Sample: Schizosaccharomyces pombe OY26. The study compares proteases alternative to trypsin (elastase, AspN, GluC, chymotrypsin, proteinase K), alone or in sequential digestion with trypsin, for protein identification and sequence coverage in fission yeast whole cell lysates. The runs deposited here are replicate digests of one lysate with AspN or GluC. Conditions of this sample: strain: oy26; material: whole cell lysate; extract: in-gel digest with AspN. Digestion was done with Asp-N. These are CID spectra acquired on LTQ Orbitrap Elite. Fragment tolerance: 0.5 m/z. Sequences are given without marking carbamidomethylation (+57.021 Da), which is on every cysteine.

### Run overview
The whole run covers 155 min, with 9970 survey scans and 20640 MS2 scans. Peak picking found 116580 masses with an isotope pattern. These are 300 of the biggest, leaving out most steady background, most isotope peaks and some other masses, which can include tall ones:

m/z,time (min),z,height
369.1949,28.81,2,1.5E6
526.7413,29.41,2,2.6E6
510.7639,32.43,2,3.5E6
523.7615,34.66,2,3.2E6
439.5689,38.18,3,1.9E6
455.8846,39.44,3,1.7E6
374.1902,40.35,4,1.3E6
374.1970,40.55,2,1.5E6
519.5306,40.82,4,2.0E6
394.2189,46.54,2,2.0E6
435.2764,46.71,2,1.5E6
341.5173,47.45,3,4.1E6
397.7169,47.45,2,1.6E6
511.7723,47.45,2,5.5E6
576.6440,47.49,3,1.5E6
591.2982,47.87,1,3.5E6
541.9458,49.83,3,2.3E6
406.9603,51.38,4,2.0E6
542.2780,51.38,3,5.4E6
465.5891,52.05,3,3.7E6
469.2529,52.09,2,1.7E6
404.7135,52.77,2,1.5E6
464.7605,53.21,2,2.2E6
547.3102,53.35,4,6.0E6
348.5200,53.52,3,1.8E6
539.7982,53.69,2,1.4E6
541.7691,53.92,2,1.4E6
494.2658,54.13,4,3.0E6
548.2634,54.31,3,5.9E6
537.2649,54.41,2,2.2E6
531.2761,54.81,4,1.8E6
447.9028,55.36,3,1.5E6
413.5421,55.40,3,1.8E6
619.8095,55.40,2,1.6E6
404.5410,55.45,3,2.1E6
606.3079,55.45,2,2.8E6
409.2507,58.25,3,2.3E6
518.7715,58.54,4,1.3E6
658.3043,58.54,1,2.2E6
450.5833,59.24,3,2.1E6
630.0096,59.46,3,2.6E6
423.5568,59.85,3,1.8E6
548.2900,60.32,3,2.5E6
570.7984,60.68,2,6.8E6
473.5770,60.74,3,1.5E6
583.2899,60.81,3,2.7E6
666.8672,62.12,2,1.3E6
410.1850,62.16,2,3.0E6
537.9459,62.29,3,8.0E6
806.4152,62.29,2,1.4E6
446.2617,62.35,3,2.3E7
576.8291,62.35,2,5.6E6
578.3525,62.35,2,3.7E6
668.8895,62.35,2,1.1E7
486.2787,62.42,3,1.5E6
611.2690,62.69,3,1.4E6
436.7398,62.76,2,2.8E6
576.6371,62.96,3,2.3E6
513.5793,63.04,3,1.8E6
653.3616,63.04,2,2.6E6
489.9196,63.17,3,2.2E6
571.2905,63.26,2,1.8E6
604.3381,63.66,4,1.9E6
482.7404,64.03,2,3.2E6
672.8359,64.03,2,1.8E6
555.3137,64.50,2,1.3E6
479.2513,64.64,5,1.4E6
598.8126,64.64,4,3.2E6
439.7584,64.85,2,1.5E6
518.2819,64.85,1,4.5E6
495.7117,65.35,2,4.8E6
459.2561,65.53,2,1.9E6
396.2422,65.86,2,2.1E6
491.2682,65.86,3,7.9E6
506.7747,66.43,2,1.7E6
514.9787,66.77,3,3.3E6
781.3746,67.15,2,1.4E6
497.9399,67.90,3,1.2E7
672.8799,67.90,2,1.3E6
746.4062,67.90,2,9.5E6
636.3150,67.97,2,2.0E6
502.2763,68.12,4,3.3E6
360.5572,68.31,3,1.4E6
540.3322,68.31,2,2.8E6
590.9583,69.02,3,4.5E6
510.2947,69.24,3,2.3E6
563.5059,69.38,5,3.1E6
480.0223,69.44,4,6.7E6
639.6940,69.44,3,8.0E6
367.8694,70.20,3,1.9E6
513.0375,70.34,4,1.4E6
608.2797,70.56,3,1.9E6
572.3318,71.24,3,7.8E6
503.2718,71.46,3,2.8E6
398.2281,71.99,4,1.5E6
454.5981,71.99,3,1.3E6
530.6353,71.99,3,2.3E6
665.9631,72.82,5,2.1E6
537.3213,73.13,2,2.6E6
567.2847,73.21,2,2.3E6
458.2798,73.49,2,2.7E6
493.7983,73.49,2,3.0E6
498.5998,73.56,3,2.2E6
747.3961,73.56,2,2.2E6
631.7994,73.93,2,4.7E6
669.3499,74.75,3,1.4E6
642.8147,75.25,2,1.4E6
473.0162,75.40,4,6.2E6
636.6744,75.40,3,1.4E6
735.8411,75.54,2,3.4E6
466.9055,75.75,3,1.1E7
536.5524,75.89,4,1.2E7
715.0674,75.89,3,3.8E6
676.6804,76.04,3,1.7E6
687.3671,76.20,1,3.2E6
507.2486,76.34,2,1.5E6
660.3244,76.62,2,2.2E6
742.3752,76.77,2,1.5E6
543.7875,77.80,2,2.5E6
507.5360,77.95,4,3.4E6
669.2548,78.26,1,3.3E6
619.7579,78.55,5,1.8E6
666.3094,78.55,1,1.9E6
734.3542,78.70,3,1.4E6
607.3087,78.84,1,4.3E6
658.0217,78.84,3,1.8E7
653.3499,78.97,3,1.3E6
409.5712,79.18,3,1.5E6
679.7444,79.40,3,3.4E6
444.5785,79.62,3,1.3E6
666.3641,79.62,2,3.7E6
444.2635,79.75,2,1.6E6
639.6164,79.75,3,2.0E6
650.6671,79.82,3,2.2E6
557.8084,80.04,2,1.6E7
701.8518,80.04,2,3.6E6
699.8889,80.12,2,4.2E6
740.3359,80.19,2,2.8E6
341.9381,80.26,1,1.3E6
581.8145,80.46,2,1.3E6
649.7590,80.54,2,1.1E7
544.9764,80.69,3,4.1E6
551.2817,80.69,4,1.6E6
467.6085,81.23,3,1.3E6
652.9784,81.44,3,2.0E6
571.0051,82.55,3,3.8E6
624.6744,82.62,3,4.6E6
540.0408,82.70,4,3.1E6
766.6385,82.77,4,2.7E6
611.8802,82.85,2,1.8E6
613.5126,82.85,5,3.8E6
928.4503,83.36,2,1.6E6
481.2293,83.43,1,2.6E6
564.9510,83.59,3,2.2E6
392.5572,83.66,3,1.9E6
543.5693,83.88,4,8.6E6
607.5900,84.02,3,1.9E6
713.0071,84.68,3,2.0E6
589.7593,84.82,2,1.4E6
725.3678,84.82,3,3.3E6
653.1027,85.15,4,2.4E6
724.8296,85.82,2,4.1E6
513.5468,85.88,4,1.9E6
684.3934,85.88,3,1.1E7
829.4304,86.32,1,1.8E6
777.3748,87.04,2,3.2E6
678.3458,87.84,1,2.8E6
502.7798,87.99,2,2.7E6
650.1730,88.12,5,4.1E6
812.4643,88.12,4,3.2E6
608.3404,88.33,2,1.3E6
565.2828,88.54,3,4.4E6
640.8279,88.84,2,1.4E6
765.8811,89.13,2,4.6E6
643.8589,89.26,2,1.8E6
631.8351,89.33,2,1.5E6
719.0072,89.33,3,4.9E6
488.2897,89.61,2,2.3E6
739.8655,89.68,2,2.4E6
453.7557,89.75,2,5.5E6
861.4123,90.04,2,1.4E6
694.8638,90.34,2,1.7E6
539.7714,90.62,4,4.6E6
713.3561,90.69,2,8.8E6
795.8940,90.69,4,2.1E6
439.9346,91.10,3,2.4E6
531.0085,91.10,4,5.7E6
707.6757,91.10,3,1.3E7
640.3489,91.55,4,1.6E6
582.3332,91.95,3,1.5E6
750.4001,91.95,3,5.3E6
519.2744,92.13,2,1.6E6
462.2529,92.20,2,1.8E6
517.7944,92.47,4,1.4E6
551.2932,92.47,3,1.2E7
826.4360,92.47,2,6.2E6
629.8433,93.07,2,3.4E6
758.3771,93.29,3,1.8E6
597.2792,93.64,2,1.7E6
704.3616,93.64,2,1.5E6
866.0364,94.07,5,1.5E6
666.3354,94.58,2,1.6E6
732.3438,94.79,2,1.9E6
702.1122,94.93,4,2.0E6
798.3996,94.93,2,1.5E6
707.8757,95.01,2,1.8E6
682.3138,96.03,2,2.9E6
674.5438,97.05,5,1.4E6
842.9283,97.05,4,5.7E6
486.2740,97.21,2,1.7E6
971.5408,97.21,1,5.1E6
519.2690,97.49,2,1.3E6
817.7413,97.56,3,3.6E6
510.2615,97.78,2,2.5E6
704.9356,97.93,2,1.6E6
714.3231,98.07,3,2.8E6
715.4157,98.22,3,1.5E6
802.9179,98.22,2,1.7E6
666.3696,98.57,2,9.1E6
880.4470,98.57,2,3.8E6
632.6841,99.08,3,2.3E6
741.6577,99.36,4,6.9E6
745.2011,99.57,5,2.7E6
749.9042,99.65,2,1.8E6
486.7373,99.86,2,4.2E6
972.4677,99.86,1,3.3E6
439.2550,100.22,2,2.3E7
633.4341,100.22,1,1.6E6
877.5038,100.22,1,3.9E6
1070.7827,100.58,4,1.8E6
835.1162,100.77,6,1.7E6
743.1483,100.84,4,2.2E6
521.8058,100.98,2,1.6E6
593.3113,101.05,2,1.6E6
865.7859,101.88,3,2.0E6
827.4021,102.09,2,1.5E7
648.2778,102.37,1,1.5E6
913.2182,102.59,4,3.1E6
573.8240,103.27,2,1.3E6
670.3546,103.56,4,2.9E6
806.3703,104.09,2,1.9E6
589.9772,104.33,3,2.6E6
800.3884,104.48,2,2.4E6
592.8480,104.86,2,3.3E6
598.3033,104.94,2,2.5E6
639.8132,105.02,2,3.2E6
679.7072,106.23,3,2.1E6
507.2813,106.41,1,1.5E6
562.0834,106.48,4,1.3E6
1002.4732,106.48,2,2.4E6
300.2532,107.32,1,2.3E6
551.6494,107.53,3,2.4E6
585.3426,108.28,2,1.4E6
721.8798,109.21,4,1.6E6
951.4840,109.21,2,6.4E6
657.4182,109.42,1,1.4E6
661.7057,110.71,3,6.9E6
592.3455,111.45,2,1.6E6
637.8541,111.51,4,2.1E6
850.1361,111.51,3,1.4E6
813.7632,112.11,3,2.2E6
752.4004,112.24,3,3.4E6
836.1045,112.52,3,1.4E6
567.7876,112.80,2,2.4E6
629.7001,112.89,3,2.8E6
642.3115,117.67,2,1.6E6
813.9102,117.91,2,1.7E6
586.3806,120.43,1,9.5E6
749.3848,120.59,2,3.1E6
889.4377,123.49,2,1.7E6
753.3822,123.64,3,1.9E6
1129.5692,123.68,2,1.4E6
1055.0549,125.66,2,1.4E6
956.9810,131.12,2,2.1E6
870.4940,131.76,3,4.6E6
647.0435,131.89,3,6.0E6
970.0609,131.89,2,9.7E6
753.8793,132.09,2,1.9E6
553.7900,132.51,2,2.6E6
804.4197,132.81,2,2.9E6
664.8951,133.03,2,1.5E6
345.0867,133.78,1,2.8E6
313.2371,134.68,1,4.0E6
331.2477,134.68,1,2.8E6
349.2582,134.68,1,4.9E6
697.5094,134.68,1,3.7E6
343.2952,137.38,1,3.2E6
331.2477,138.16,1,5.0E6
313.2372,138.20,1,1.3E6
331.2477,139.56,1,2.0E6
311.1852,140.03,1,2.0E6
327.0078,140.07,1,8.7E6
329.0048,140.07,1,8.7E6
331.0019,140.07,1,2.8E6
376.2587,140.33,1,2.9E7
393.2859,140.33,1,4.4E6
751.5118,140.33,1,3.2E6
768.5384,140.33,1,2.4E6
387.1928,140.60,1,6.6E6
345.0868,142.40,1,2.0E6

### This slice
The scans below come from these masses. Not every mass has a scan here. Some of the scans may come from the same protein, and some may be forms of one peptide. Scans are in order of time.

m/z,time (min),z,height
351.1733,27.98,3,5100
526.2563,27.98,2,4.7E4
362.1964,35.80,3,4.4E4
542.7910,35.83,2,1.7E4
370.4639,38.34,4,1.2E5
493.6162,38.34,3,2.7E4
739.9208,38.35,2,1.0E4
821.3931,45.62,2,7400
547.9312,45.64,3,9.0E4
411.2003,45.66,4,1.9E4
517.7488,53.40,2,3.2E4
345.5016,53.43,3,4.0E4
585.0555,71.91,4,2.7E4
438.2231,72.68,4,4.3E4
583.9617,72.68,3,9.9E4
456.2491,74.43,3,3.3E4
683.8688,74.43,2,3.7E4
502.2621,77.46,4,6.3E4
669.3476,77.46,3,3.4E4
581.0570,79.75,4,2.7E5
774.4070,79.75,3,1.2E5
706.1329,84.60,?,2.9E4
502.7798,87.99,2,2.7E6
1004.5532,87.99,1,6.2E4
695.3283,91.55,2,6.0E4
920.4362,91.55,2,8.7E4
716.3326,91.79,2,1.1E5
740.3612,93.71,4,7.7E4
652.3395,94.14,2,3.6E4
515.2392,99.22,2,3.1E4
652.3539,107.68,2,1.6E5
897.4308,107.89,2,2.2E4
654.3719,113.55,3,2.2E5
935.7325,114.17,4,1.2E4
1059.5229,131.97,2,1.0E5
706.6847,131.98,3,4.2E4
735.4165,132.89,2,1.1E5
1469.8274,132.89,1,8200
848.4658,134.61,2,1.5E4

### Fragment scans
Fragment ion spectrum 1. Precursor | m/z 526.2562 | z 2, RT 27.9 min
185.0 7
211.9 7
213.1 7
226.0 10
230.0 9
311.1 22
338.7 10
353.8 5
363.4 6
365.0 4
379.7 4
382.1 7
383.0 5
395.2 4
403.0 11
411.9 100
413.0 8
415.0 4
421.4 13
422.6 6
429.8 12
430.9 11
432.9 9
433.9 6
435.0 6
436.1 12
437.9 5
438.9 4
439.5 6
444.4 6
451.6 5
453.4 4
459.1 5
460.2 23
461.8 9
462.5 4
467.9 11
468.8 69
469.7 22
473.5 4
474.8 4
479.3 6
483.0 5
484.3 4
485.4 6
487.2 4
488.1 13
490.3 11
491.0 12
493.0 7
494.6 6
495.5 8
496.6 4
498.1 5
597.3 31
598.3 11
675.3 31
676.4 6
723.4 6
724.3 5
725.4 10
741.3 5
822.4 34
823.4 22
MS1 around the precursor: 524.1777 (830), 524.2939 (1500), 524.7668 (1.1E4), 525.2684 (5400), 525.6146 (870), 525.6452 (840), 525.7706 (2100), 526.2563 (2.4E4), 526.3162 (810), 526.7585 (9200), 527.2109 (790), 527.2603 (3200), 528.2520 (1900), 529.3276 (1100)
Fragment annotation: y2 +YE 311.1, y3 +A 382.1, y5 +SK 597.3, y6 +K 725.4, y7 +P 822.4, y7++ 411.9, y8++ +N 468.8, b2 +DN 230.0, b7 741.3, b2-NH3 213.1, b7-H2O 723.4, y5 isotope 598.3, y7 isotope 823.4
ID: DNPKSKAYE
Conf.: 0.99

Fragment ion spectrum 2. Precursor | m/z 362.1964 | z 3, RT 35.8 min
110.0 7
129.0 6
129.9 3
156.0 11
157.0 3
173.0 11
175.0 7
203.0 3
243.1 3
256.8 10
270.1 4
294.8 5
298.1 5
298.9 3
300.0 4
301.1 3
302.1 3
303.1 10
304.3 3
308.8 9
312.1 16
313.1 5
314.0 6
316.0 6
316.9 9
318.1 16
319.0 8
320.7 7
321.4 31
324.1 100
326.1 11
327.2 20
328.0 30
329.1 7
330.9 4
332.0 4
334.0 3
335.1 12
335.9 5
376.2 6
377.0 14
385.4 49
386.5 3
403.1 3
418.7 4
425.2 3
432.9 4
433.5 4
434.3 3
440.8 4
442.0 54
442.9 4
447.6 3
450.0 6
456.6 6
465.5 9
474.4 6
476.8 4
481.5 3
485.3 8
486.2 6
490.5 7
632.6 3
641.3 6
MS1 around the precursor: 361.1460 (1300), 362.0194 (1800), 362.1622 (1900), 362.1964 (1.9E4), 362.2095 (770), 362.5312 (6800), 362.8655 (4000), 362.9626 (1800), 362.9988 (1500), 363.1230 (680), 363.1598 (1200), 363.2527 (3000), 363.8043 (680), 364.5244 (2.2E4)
Fragment annotation: y1 +H 156.0, y2 +S 243.1, y4++ +RI 256.8, y5 +E 641.3, y5++ 321.4, y6++ +K 385.4, y7++ +L 442.0, y8+++ +S 324.1, b2 +DS 203.0, b8++ 465.5, a2 175.0, Imm-H 110.0
ID: DSLKERISH
Conf.: 0.99

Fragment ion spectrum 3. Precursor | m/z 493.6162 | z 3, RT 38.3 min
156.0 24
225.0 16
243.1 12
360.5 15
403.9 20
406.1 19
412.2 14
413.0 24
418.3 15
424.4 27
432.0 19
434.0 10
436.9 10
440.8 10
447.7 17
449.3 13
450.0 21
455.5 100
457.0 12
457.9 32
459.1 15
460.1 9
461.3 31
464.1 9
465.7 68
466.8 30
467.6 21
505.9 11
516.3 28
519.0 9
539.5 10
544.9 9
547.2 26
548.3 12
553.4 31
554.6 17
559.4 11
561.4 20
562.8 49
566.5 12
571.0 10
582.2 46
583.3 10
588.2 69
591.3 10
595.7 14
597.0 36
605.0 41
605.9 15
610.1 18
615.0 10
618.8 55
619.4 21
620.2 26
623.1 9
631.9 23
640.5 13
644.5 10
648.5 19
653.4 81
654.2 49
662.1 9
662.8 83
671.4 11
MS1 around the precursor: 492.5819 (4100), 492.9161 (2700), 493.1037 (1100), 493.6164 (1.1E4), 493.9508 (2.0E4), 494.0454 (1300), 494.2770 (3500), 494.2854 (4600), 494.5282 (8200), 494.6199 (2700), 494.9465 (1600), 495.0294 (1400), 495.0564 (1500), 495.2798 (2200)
Fragment annotation: y1 +H 156.0, y2 +S 243.1, y5 +IIL 582.2, y7++ +KH 424.4, y11+++ 455.5, b7++ 449.3, b8++ +I 505.9, b9++ +I 562.8, b10++ +L 618.8, b11++ +S 662.8, y5 isotope 583.3
ID: DRFRGKHIILSH
Conf.: 0.99

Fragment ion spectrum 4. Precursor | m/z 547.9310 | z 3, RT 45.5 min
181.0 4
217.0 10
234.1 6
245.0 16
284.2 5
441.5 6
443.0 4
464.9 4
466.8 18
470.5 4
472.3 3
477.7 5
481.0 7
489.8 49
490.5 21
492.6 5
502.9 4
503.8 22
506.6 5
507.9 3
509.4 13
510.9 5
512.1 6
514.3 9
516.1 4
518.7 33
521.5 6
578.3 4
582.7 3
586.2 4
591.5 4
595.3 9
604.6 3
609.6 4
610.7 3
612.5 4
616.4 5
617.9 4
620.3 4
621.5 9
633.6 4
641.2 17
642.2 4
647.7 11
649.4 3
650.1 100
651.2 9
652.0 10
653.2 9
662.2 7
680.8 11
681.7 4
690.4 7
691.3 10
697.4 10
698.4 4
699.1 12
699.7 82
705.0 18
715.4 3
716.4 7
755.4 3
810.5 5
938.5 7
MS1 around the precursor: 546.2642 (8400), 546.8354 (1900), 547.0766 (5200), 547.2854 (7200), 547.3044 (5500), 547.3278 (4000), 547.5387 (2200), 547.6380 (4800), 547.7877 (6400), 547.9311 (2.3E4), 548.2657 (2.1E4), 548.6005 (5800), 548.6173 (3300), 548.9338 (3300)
Fragment annotation: y2 +SK 234.1, y5 +KEE 620.3, y10++ 621.5, y11++ +G 650.1, y12++ +V 699.7, y12+++ 466.8, b2 +DE 245.0, b6 616.4, b12++ 705.0, a2 or y2-NH3 217.0
ID: DEVGSKFMQKEESK
Conf.: 0.99

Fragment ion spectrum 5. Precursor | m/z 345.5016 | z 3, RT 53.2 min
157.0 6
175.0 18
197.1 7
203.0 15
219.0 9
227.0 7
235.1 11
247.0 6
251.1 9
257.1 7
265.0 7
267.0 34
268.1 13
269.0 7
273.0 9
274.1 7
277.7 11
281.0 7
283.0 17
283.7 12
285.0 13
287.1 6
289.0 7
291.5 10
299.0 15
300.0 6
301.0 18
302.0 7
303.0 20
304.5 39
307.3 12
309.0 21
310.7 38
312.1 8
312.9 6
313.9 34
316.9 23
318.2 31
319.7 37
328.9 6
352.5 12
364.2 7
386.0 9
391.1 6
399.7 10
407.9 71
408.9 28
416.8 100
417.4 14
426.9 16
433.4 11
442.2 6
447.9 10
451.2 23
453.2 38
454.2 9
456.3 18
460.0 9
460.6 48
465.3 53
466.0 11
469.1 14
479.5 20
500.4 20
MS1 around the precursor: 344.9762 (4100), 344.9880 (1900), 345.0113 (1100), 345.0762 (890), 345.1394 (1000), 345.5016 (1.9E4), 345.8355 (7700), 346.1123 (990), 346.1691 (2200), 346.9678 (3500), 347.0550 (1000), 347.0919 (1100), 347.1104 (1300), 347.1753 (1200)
Fragment annotation: y2 +IS 219.0, y4 +PH 453.2, y5++ +L 283.7, y6++ +H 352.5, y7++ +E 416.8, y8++ +S 460.6, b2 +DS 203.0, b4 +EH 469.1, b8++ 465.3, b8+++ 310.7, y4 isotope 454.2
ID: DSEHLPHIS
Conf.: 0.99

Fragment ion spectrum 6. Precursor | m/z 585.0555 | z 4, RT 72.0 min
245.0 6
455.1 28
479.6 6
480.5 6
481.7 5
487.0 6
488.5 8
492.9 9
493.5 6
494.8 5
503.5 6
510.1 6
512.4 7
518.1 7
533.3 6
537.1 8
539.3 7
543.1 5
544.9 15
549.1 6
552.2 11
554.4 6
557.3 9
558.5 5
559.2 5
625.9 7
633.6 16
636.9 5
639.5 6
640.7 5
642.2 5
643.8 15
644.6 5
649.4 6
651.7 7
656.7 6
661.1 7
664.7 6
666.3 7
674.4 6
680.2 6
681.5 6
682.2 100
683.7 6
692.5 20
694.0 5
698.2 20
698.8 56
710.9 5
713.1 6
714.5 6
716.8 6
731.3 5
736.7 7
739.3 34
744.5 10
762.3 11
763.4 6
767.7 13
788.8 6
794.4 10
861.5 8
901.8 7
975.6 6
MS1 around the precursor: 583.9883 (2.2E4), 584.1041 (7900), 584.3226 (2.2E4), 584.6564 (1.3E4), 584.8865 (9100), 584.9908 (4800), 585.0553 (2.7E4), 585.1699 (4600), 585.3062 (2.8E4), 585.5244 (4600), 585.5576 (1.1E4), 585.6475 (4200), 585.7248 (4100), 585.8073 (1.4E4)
Fragment annotation: y11++ 633.6, y12++ +P 682.2, y12+++ 455.1, y13++ +N 739.3, y13+++ 492.9, y18+++ 698.8, b2 +DE 245.0, b5 +YKI 649.4, b6 +I 762.3, b7 +V 861.5, b8 +N 975.6, b8++ 488.5, b12++ 694.0, b6-H2O 744.5, b6 isotope 763.4
ID: DEYKIIVNPINSESAM(+15.99)KKIE
Conf.: 0.99

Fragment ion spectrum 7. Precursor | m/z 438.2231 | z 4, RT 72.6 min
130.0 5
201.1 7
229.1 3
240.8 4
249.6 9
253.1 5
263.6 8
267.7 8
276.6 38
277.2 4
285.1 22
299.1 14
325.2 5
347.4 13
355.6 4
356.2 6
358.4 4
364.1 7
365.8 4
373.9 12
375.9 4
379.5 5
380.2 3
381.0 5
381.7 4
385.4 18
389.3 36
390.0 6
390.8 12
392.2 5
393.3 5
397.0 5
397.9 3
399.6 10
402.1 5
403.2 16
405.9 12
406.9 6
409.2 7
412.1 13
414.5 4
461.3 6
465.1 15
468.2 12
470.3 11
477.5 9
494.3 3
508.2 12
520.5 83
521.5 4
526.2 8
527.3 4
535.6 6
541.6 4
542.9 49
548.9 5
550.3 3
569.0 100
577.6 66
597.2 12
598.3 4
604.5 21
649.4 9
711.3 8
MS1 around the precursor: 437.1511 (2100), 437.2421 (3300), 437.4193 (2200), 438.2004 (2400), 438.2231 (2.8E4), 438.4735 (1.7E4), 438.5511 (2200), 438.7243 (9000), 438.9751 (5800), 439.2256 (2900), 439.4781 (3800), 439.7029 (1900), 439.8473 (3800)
Fragment annotation: y5 550.3, y6 +V 649.4, y7++ +K 389.3, y9++ +YV 520.5, y10++ +N 577.6, y10+++ 385.4, b2 +DH 253.1, b4 +SW 526.2, b5 +A 597.2, b5++ 299.1, b6 +N 711.3, b4-H2O 508.2, y9+++ or b6-H2O++ 347.4, b4 isotope 527.3, b5 isotope 598.3
ID: DHSWANYVKVNKAFA
Conf.: 0.99

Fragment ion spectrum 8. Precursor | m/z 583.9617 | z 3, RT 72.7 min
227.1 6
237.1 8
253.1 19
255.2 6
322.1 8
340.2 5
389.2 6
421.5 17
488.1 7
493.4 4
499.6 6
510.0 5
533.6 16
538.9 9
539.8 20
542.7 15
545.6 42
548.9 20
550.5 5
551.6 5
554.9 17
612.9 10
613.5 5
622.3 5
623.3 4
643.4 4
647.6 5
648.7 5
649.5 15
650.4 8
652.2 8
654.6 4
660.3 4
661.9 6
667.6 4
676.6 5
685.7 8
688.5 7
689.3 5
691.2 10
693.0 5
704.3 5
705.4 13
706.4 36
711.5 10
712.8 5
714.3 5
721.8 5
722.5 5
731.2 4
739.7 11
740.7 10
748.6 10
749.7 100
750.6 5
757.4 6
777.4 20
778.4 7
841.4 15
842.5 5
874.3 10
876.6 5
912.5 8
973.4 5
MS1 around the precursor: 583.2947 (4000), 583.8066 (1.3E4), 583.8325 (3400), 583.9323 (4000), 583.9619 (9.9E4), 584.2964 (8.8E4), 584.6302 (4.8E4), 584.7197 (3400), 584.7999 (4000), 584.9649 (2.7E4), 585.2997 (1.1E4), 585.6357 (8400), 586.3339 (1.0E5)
Same neutral mass as scan 7, in a different charge state and at about the same time. Shared peaks include that scan's b2, b6, y6 and y7++.
Fragment annotation: y2 +FA 237.1, y6 649.5, y7 +K 777.4, y7++ 389.2, y8 +V 876.6, y11++ +ANY 612.9, y13++ +SW 749.7, y14+++ +H 545.6, b2 +DH 253.1, b3 +S 340.2, b6 +WAN 711.5, b7 +Y 874.3, b8 +V 973.4, b13++ 757.4, b3-H2O 322.1, b13-H2O++ 748.6, b9-NH3++ or b9-H2O++ 542.7, y6 isotope 650.4, y7 isotope 778.4
ID: DHSWANYVKVNKAFA
Conf.: 0.99

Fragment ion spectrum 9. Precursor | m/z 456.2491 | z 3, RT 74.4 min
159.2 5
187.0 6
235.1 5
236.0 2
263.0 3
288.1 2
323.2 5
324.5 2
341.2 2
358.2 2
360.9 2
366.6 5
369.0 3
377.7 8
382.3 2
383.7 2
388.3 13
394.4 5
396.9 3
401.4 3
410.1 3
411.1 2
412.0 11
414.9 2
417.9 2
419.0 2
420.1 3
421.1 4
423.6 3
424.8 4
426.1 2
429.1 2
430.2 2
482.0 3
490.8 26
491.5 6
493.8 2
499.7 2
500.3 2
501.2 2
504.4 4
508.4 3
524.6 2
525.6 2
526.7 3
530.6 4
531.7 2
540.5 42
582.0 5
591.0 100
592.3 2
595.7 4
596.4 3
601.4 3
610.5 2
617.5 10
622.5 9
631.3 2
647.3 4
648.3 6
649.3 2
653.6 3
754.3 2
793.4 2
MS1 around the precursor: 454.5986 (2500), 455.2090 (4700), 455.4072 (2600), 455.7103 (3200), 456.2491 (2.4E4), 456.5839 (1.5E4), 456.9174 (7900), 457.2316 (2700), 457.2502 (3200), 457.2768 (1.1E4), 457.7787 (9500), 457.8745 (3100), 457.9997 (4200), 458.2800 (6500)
Fragment annotation: y4 504.4, y5 +L 617.5, y8++ +ILH 490.8, y9++ +V 540.5, y10++ +T 591.0, b3 +DAT 288.1, y11-H2O+++ 412.0, a2 159.2
ID: DATVILHLREAE
Conf.: 0.99

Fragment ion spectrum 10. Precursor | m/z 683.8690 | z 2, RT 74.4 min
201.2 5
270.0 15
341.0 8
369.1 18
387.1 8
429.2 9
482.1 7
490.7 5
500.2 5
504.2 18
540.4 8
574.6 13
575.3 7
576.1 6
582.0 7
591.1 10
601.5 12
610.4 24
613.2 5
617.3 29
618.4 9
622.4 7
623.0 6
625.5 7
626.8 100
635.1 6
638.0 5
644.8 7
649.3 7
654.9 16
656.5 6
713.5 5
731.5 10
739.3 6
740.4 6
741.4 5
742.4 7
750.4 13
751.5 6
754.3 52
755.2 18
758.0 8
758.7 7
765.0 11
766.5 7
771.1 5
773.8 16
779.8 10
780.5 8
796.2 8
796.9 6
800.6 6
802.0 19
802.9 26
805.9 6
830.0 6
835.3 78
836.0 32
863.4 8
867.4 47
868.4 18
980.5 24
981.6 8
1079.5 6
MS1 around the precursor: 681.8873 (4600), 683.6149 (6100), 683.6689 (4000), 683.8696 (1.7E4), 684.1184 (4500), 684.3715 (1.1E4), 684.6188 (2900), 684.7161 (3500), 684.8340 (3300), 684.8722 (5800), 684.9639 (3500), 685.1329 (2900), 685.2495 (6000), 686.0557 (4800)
Same neutral mass as scan 9, at another charge and at about the same time. The peaks in common include that scan's y4, y5, y9++ and y10++.
Fragment annotation: y4 504.2, y5 +L 617.3, y6 +H 754.3, y7 +L 867.4, y8 +I 980.5, y9 +V 1079.5, y9++ 540.4, y10++ +T 591.1, y11++ +A 626.8, b4 387.1, b5 +I 500.2, b6 +L 613.2, b7 +H 750.4, b8 +L 863.4, b11++ +REA 610.4, b3-H2O 270.0, b4-H2O 369.1, y5 isotope 618.4, b7 isotope 751.5, y6 isotope 755.2, y7 isotope 868.4, y8 isotope 981.6
ID: DATVILHLREAE
Conf.: 0.99

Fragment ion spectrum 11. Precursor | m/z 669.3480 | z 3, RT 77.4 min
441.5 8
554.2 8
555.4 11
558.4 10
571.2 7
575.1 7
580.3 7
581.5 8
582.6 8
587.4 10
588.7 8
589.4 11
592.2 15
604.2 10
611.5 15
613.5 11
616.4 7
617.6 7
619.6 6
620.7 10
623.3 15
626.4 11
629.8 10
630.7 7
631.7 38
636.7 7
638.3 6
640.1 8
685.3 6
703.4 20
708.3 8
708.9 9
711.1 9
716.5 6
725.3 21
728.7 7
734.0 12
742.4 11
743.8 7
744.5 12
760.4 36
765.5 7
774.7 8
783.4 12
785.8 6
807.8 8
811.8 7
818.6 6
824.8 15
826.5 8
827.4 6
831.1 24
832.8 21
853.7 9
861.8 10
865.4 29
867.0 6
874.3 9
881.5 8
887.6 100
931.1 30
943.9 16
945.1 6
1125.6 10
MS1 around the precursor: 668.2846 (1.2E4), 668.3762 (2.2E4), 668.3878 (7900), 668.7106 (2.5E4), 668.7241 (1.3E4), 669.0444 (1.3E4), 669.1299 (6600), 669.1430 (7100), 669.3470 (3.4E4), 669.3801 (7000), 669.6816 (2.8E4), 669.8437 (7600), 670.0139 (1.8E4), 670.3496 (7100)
Fragment annotation: y5 558.4, y6 +W 744.5, y7 +H 881.5, y9++ +VE 555.4, y10++ +P 604.2, b5 616.4, b6 +S 703.4, b10 1125.6, b11++ +H 631.7, b13++ +WA 760.4, b14++ +K 824.8, b15++ +V 874.3, b6-H2O 685.3, b7-NH3 783.4
ID: DRCLASPPVEHWAKVLQ
Conf.: 0.99

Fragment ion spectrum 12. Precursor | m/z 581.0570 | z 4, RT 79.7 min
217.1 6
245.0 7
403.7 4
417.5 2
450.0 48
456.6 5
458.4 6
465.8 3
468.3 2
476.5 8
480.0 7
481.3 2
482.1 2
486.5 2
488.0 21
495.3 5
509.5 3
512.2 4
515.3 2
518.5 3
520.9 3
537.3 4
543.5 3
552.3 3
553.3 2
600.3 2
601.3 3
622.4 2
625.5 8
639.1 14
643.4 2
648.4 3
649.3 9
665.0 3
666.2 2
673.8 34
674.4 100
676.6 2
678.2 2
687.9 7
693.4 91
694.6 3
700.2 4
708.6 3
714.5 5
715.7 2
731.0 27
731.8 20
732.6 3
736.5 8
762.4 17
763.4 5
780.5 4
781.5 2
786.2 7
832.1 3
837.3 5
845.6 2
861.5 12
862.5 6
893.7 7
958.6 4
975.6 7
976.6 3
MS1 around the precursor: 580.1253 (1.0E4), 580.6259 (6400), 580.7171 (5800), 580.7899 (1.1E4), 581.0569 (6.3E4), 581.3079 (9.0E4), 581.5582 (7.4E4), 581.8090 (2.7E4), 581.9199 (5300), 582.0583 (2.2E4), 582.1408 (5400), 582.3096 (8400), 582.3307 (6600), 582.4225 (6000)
Relative to scan 6, the neutral mass is about 15.99 Da lighter. Shared peaks include that scan's b2, b5, b6, b7 and b8. Shifted by that mass, divided by the ion's charge: that scan's y11++ to 625.5, y12++ to 673.8, y12+++ to 450.0, y13++ to 731.0, y13+++ to 488.0.
Fragment annotation: y5 648.4, y11++ 625.5, y12++ +P 673.8, y12+++ 450.0, y13++ +N 731.0, y13+++ 488.0, y14++ +V 780.5, y18+++ 693.4, b2 +DE 245.0, b5 +YKI 649.3, b6 +I 762.4, b7 +V 861.5, b8 +N 975.6, a2 217.1, y17+++ or b17-H2O+++ 639.1, b6 isotope 763.4, b7 isotope 862.5, b8 isotope 976.6
ID: DEYKIIVNPINSESAMKKIE
Conf.: 0.99

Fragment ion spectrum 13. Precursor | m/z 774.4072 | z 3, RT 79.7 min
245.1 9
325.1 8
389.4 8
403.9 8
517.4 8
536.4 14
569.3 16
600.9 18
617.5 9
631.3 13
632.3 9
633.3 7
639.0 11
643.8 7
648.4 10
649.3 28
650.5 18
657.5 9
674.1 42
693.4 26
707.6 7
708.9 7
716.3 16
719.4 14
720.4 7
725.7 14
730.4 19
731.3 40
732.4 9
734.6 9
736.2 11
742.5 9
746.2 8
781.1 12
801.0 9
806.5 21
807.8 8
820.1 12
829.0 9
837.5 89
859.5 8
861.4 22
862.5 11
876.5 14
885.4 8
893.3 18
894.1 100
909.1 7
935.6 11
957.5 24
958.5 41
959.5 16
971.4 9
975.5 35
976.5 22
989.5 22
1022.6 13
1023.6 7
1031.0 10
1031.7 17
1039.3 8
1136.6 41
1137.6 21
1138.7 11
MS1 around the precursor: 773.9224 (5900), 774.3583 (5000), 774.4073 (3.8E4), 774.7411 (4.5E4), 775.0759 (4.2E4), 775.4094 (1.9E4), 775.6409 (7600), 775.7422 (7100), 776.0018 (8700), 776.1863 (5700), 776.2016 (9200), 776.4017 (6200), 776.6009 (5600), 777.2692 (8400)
The same neutral mass as scan 12, at another charge and at about the same time. Shared peaks include scan 12's b2, b5, b7, b8, y5, y12++ and y13++.
Fragment annotation: y3 +KIE 389.4, y4 +K 517.4, y5 +M 648.4, y6 +A 719.4, y7 +S 806.5, y7++ 403.9, y8 +E 935.6, y10 +NS 1136.6, y10++ 569.3, y12++ +PI 674.1, y13++ +N 731.3, y18++ 1039.3, b2 +DE 245.1, b5 +YKI 649.3, b7 +IV 861.4, b8 +N 975.5, b18++ 1031.0, b19+++ +I 725.7, b5++ or y5++ 325.1, b5-H2O or y5-NH3 631.3, y17++ or b8-H2O 957.5, y6 isotope 720.4, b7 isotope 862.5, b8 isotope 976.5, y10 isotope 1137.6
ID: DEYKIIVNPINSESAMKKIE
Conf.: 0.99

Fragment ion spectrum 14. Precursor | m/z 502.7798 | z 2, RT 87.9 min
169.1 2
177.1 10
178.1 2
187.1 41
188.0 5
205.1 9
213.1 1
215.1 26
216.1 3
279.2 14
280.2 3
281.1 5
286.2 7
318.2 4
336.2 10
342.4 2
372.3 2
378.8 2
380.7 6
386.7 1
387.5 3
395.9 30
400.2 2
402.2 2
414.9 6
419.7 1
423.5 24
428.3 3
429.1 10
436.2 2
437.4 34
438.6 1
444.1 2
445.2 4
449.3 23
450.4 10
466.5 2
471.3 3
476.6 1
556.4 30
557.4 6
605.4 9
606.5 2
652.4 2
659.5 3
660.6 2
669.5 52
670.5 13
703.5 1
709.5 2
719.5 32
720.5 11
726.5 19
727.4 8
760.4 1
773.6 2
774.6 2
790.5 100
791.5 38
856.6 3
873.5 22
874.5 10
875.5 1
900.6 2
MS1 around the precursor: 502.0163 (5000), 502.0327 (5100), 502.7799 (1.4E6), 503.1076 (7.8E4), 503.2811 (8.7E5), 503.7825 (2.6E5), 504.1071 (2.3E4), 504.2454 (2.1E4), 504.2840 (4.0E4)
Fragment annotation: y2 +FL 279.2, y3 +G 336.2, y4 +I 449.3, y5 +R 605.4, y6 +N 719.5, y7 +A 790.5, y7++ 395.9, b2 +DV 215.1, b3 +A 286.2, b4 +N 400.2, b5 +R 556.4, b6 +I 669.5, b7 +G 726.5, b8 +F 873.5, b8++ 437.4, y3-H2O 318.2, b6-NH3 652.4, b8-NH3 856.6, a2 187.1, y4 isotope 450.4, b5 isotope 557.4, y5 isotope 606.5, b6 isotope 670.5, y6 isotope 720.5, b7 isotope 727.4, y7 isotope 791.5, b8 isotope 874.5
ID: DVANRIGFL
Conf.: 0.99

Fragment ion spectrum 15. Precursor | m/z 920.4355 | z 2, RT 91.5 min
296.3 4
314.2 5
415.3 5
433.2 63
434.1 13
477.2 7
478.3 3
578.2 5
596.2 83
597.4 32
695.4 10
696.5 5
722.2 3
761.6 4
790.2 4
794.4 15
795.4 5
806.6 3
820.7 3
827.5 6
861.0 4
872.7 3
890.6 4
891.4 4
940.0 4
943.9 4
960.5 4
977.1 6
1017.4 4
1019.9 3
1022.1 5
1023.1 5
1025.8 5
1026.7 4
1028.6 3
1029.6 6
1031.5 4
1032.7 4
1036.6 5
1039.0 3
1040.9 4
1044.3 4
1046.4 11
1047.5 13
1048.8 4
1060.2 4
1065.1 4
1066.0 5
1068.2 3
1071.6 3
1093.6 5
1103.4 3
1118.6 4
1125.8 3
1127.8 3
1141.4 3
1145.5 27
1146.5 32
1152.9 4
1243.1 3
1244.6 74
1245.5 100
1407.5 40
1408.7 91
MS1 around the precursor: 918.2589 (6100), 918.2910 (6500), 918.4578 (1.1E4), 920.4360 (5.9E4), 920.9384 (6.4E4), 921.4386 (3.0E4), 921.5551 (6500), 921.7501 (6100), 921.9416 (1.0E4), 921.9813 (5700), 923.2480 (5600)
Fragment annotation: y4 433.2, y5 +Y 596.2, y6 +V 695.4, y7 +V 794.4, b9 1046.4, b10 +V 1145.5, b11 +V 1244.6, b12 +Y 1407.5, y5-H2O 578.2, y4 isotope 434.1, y5 isotope 597.4, y6 isotope 696.5, y7 isotope 795.4
ID: DYITEHSSLVVYPTDT
Conf.: 0.90

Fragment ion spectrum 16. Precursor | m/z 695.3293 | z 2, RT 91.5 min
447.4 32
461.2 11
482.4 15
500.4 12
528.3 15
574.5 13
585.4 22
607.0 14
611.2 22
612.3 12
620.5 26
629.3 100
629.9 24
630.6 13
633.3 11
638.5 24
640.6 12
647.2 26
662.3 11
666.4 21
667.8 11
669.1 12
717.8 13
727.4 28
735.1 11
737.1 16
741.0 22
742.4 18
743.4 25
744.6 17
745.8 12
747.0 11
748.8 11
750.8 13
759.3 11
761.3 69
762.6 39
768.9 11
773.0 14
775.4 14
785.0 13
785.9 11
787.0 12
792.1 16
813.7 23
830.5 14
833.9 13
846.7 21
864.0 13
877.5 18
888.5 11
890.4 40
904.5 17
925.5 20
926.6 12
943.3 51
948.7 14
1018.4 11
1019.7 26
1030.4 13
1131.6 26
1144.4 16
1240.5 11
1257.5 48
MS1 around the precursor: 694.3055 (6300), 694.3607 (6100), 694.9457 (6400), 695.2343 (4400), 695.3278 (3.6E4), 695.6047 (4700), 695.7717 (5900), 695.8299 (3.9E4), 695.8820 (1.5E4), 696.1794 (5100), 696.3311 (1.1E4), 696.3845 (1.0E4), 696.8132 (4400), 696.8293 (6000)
Fragment annotation: y4 447.4, y6 +SL 647.2, y7 +N 761.3, y8 +E 890.4, b5 500.4, b6 +E 629.3, b7 +N 743.4, b8 +S 830.5, b9 +L 943.3, b10 +S 1030.4, b11 +N 1144.4, b12 +L 1257.5, b6-H2O 611.2, b12-NH3 1240.5
ID: DSPSLENSLSNLN
Conf.: 0.99

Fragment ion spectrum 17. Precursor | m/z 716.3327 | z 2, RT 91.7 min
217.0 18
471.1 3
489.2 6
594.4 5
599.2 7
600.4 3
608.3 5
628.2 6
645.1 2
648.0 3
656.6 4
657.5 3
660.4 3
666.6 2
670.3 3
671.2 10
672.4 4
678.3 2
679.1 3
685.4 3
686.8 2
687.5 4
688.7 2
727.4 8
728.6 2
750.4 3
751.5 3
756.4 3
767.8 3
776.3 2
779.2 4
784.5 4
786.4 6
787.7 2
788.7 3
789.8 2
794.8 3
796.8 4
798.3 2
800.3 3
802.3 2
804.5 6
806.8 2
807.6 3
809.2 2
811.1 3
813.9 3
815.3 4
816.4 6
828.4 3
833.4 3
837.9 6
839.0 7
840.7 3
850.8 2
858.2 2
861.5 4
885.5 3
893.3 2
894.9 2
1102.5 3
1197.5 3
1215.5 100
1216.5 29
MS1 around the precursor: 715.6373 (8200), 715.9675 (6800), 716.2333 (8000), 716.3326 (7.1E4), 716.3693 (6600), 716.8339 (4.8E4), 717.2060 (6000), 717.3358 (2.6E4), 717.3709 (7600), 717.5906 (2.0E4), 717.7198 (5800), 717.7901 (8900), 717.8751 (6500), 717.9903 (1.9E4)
Fragment annotation: y2 +PT 217.0, y8 804.5, b5 628.2, b6 +V 727.4, b7 +G 784.5, b8 +T 885.5, b10 +CG 1102.5, b11 +I 1215.5, y8-H2O 786.4, b11-H2O 1197.5, b6 isotope 728.6, b11 isotope 1216.5
ID: DDHLFVGTCGIPT
Conf.: 0.99

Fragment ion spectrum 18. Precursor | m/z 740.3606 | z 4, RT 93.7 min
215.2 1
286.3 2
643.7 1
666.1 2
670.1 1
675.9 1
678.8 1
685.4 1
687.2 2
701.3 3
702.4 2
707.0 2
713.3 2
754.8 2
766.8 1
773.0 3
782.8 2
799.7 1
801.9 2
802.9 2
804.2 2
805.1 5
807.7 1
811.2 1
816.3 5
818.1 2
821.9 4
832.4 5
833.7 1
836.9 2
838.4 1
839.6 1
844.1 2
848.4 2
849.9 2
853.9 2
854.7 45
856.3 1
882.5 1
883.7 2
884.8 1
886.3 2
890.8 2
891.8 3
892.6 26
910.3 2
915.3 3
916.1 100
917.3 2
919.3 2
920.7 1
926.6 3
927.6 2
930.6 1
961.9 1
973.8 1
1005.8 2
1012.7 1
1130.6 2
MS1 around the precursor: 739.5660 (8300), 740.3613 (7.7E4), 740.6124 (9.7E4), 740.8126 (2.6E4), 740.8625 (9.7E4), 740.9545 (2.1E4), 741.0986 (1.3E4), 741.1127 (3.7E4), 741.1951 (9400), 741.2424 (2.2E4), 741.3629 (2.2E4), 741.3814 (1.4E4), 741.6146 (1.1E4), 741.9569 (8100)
Fragment annotation: nothing assigned
ID: no confident match

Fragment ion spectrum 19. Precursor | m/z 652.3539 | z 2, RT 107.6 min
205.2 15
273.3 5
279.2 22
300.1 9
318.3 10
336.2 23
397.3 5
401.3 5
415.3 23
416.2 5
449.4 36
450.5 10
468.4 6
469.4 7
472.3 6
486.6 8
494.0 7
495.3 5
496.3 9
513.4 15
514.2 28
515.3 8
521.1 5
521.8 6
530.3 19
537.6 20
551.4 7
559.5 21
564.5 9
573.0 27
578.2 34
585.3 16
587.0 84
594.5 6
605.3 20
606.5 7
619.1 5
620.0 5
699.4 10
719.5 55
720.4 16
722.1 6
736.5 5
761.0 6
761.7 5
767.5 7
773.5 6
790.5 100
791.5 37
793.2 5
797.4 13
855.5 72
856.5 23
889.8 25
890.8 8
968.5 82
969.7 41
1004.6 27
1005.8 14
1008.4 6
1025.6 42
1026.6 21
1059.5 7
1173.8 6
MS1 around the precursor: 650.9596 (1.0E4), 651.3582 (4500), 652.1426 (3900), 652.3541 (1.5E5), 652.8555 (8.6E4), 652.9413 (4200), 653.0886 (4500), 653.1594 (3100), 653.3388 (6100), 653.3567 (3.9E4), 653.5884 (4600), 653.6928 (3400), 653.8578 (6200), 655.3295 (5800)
Compared with scan 14, this peptide measures about 299.15 Da heavier. Recurring here: scan 14's y2, y3, y4, y5, y6 and y7. Shifted by that mass: that scan's b2 to 514.2 (b5 here), b3 to 585.3 (b6 here), b4 to 699.4 (b7 here), b5 to 855.5 (b8 here), b6 to 968.5 (b9 here).
Fragment annotation: y2 +FL 279.2, y3 +G 336.2, y4 +I 449.4, y5 +R 605.3, y6 +N 719.5, y7 +A 790.5, y8 +V 889.8, y9 +D 1004.6, y10++ +L 559.5, b3 +DAL 300.1, b4 +D 415.3, b5 +V 514.2, b6 +A 585.3, b7 +N 699.4, b8 +R 855.5, b9 +I 968.5, b10 +G 1025.6, b10++ 513.4, b11++ +F 587.0, y3-H2O 318.3, y7-NH3 773.5, b4-H2O 397.3, b5-H2O 496.3, b4 isotope 416.2, y4 isotope 450.5, b5 isotope 515.3, y5 isotope 606.5, y6 isotope 720.4, y7 isotope 791.5, b8 isotope 856.5, y8 isotope 890.8, b9 isotope 969.7, y9 isotope 1005.8, b10 isotope 1026.6
ID: DALDVANRIGFL
Conf.: 0.99

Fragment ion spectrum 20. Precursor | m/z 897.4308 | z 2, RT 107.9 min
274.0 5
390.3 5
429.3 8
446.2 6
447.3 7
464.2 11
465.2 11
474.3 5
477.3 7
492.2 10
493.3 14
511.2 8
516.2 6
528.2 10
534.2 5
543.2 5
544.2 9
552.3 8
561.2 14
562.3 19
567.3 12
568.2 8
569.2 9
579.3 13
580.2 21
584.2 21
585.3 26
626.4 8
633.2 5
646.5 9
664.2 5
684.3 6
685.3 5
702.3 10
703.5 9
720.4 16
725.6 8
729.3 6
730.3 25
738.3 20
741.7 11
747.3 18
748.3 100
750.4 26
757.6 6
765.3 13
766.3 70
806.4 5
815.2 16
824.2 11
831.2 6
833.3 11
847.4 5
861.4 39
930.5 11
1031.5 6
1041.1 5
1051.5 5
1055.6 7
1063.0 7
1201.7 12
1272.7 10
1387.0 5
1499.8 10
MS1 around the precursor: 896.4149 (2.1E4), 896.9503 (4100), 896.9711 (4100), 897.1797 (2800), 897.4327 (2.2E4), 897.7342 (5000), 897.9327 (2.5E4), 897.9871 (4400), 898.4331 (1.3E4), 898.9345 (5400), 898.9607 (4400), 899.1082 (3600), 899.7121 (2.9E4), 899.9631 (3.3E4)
Fragment annotation: b8 930.5, b9 +T 1031.5, b11 +GL 1201.7, b12 +A 1272.7, b14 +NL 1499.8, b15++ +F 824.2, y3-H2O 390.3, y8-NH3 847.4, a5 543.2, b7 or b15-H2O++ 815.2
ID: DVLSRDEDTGLANLFE
Conf.: 0.90

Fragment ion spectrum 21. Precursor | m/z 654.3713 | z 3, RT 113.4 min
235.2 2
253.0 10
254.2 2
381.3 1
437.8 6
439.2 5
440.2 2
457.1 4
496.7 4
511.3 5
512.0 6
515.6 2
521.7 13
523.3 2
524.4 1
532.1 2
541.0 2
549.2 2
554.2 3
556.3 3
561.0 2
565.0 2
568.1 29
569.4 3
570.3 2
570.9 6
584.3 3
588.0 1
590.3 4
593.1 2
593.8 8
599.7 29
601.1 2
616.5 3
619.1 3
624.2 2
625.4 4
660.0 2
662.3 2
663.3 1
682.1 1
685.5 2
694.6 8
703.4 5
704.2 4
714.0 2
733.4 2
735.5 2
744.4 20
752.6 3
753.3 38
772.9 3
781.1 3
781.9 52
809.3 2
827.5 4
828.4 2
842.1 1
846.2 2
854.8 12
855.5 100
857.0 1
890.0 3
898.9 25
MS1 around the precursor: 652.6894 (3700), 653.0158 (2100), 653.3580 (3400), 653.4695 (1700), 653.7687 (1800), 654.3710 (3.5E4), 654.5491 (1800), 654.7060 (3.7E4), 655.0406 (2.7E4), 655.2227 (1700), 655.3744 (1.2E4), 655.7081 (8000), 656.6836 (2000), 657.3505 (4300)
Fragment annotation: y2 +SF 253.0, y4 +GF 457.1, y5 +V 556.3, y8 +PSS 827.5, b8++ 437.8, b9++ +F 511.3, b10++ +L 568.1, b11++ +P 616.5, b13++ +SS 703.4, b14++ +V 753.3, b15++ +G 781.9, b15+++ 521.7, b16++ +F 855.5, b17++ +S 898.9, b17+++ 599.7, y4-H2O 439.2, y8 isotope 828.4
ID: GRILIAHLFLPSSVGFSF
Conf.: 0.99

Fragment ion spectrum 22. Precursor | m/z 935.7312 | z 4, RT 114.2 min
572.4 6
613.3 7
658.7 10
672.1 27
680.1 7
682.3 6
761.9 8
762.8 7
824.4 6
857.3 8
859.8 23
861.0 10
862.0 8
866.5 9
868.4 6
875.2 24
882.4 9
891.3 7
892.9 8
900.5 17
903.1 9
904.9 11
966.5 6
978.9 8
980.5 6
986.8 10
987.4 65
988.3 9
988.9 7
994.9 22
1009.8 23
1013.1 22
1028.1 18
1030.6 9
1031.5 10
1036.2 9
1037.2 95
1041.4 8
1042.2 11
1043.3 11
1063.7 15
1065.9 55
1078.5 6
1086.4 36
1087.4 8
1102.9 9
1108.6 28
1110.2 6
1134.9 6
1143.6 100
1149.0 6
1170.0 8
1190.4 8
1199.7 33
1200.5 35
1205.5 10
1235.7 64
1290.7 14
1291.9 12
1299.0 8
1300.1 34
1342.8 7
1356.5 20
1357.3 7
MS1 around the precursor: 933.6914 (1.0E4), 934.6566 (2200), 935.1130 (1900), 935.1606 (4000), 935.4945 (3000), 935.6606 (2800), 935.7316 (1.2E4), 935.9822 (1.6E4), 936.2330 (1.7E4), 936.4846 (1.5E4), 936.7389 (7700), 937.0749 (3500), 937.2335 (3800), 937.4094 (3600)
Fragment annotation: y9 1063.7, y13++ 761.9, y17++ 987.4, y19++ +VV 1086.4, y21++ +LN 1199.7, y29+++ 1065.9, y30+++ +K 1108.6, b9 1030.6, b10 +L 1143.6, b12 +QA 1342.8, b12++ 672.1
ID: (+42.01)-MDEKGLSNILQALNVVHSPESSRETRFSAQQLL
Conf.: 0.90

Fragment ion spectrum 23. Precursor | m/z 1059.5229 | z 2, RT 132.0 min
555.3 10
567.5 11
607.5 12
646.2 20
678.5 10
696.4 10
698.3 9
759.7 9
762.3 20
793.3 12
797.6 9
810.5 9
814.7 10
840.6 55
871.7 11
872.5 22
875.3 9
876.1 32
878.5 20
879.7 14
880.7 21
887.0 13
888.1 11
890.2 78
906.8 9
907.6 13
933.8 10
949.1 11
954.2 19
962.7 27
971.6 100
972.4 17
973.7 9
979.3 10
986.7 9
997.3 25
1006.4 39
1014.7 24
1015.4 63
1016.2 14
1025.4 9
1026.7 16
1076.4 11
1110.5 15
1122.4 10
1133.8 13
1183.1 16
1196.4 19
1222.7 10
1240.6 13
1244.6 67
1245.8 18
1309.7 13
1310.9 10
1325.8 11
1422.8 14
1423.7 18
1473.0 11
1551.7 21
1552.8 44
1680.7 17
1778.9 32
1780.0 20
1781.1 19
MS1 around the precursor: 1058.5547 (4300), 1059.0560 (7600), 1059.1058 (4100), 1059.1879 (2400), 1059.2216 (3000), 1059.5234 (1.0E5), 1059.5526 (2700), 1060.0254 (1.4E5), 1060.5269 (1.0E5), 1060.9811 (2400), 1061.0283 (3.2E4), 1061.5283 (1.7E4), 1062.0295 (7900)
Fragment annotation: y6 696.4, y12 1325.8, b7 646.2, b8 +F 793.3, b10 +GF 997.3, b11 +L 1110.5, b13 +QA 1309.7, b14 +L 1422.8, b15 +E 1551.7, b16++ +K 840.6, b17 +V 1778.9, b17++ 890.2, b18++ +Y 971.6, b19++ +S 1015.4, b10-H2O 979.3, b13 isotope 1310.9, b17 isotope 1780.0
ID: DAESSGVFGFLQALEKVYSA
Conf.: 0.99

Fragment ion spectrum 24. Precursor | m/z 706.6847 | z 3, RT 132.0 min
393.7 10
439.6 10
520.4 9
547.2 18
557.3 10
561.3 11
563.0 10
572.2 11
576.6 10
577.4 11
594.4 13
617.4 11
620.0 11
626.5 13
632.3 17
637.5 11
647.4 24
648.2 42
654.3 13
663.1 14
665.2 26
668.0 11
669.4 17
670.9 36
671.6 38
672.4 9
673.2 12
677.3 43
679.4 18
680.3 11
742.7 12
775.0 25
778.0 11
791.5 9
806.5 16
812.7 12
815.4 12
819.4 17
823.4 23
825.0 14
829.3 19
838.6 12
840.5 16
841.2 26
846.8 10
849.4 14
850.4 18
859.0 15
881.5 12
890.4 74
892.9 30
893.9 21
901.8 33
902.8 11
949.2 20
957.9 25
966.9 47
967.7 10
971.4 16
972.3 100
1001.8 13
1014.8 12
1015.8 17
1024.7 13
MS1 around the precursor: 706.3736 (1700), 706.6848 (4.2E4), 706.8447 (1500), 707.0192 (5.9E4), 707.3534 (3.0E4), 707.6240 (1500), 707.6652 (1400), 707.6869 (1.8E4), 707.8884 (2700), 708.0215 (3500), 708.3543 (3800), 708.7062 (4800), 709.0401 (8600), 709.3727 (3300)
Fragment annotation: y10++ 561.3, y17++ 901.8, y18++ +E 966.9, b6 547.2, b9 +VFG 850.4, b12++ +FLQ 620.0, b16++ 840.5, b17++ +V 890.4
ID: DAESSGVFGFLQALEKVYSA
Conf.: 0.99

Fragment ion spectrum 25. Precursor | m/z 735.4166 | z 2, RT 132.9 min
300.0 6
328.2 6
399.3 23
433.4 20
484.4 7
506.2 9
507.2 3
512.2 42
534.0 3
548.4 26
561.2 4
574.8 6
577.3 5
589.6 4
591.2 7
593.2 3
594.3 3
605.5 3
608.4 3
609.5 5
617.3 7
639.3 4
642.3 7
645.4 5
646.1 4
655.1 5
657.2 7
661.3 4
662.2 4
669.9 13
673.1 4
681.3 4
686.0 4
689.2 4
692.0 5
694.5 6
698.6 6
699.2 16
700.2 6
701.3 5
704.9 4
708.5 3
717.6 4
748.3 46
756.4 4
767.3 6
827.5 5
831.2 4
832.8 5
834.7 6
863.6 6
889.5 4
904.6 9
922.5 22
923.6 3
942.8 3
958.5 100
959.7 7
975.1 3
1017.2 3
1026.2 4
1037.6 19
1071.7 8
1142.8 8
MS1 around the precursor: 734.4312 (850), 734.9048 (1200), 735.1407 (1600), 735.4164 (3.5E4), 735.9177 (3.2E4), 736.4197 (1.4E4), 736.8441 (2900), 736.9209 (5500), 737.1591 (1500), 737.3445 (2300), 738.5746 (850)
Fragment annotation: y4 433.4, y5 +D 548.4, y6 +I 661.3, y7 +S 748.3, y9 +PI 958.5, y10 +L 1071.7, y11 +A 1142.8, b3 +DVI 328.2, b4 +A 399.3, b5 +L 512.2, b6 +P 609.5, b9 +ISI 922.5, b10 +D 1037.6, b9-H2O 904.6, a5 484.4, b9 isotope 923.6
ID: DVIALPISIDPGFI
Conf.: 0.99

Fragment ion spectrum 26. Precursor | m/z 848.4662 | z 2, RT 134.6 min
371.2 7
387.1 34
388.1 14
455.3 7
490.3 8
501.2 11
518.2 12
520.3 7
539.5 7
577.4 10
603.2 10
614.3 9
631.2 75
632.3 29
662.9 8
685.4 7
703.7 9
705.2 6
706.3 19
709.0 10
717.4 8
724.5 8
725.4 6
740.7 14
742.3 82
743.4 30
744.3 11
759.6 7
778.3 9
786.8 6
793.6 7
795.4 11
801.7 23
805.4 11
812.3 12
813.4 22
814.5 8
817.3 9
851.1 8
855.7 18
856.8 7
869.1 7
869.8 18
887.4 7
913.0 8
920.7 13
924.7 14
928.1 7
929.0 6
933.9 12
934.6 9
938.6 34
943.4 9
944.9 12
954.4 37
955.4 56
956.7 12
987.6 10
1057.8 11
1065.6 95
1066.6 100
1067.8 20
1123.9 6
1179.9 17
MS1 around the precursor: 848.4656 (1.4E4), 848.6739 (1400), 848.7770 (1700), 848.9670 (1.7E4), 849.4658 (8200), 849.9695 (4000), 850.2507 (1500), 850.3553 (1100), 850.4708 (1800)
Fragment annotation: y7 742.3, y10 +PLL 1065.6, b4 518.2, b5 +L 631.2, b8 +PLL 954.4, b3-H2O 387.1, a4 490.3, a5 603.2, a7 813.4, b5 isotope 632.3, y7 isotope 743.4
ID: DECLLPLLPALLSEL
Conf.: 0.90

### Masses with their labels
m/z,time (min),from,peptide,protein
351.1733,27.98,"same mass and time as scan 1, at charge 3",DNPKSKAYE,SPAC2E11.16c
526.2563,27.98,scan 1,DNPKSKAYE,SPAC2E11.16c
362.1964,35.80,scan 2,DSLKERISH,SPAC2E11.16c
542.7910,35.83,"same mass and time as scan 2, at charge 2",DSLKERISH,SPAC2E11.16c
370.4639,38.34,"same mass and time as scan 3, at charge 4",DRFRGKHIILSH,SPAC2E11.16c
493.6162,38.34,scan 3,DRFRGKHIILSH,SPAC2E11.16c
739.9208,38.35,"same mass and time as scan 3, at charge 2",DRFRGKHIILSH,SPAC2E11.16c
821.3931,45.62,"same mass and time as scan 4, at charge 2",DEVGSKFMQKEESK,SPAC2E11.16c
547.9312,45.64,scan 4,DEVGSKFMQKEESK,SPAC2E11.16c
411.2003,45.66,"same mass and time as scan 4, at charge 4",DEVGSKFMQKEESK,SPAC2E11.16c
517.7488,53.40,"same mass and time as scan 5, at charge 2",DSEHLPHIS,SPAC2E11.16c
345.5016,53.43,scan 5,DSEHLPHIS,SPAC2E11.16c
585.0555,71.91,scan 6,DEYKIIVNPINSESAM(+15.99)KKIE,rpl2501 (or a close relative)
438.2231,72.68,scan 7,DHSWANYVKVNKAFA,SPAC2E11.16c
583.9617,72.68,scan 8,DHSWANYVKVNKAFA,SPAC2E11.16c
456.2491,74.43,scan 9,DATVILHLREAE,SPAC2E11.16c
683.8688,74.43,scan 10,DATVILHLREAE,SPAC2E11.16c
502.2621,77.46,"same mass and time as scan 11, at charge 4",DRCLASPPVEHWAKVLQ,SPAC2E11.16c
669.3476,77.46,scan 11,DRCLASPPVEHWAKVLQ,SPAC2E11.16c
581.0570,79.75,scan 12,DEYKIIVNPINSESAMKKIE,rpl2501 (or a close relative)
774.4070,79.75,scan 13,DEYKIIVNPINSESAMKKIE,rpl2501 (or a close relative)
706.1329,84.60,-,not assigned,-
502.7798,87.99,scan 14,DVANRIGFL,rpl2501 (or a close relative)
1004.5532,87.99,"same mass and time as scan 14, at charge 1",DVANRIGFL,rpl2501 (or a close relative)
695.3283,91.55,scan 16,DSPSLENSLSNLN,SPAC2E11.16c
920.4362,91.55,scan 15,DYITEHSSLVVYPTDT,SPAC2E11.16c
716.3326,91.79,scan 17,DDHLFVGTCGIPT,SPAC2E11.16c
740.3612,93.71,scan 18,not assigned,-
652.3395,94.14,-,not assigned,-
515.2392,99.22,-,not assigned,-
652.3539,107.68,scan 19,DALDVANRIGFL,rpl2501 (or a close relative)
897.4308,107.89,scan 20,DVLSRDEDTGLANLFE,SPAC328.01c
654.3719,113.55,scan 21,GRILIAHLFLPSSVGFSF,SPAC2E11.16c
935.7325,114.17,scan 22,(+42.01)-MDEKGLSNILQALNVVHSPESSRETRFSAQQLL,SPAC328.01c
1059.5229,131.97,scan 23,DAESSGVFGFLQALEKVYSA,SPAC2E11.16c
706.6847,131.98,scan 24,DAESSGVFGFLQALEKVYSA,SPAC2E11.16c
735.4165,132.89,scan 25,DVIALPISIDPGFI,SPAC2E11.16c
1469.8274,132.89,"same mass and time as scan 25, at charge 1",DVIALPISIDPGFI,SPAC2E11.16c
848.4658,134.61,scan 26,DECLLPLLPALLSEL,SPAC328.01c

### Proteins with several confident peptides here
- Scans 1, 2, 3, 4, 5, 7, 8, 9, 10, 11, 15, 16, 17, 21, 23, 24 and 25: 14 peptides of Putative alpha,alpha-trehalose-phosphate synthase [UDP-forming] 106 kDa subunit (SPAC2E11.16c, O14081). These scans cover residues 2-19, 25-38, 104-116, 226-238, 243-267, 291-314, 420-462, 504-512, 810-821 and 925-944 of its 944 residues.
- Scans 6, 12, 13, 14 and 19: 3 peptides of Large ribosomal subunit protein uL23A (rpl2501, Q10330). These scans cover residues 57-76 and 130-141 of its 141 residues. Each could also come from a close relative.
- Scans 20, 22 and 26: 3 peptides of Uncharacterized protein C328.01c (SPAC328.01c, O14116). These scans cover residues 1-33, 938-952 and 1219-1234 of its 1234 residues.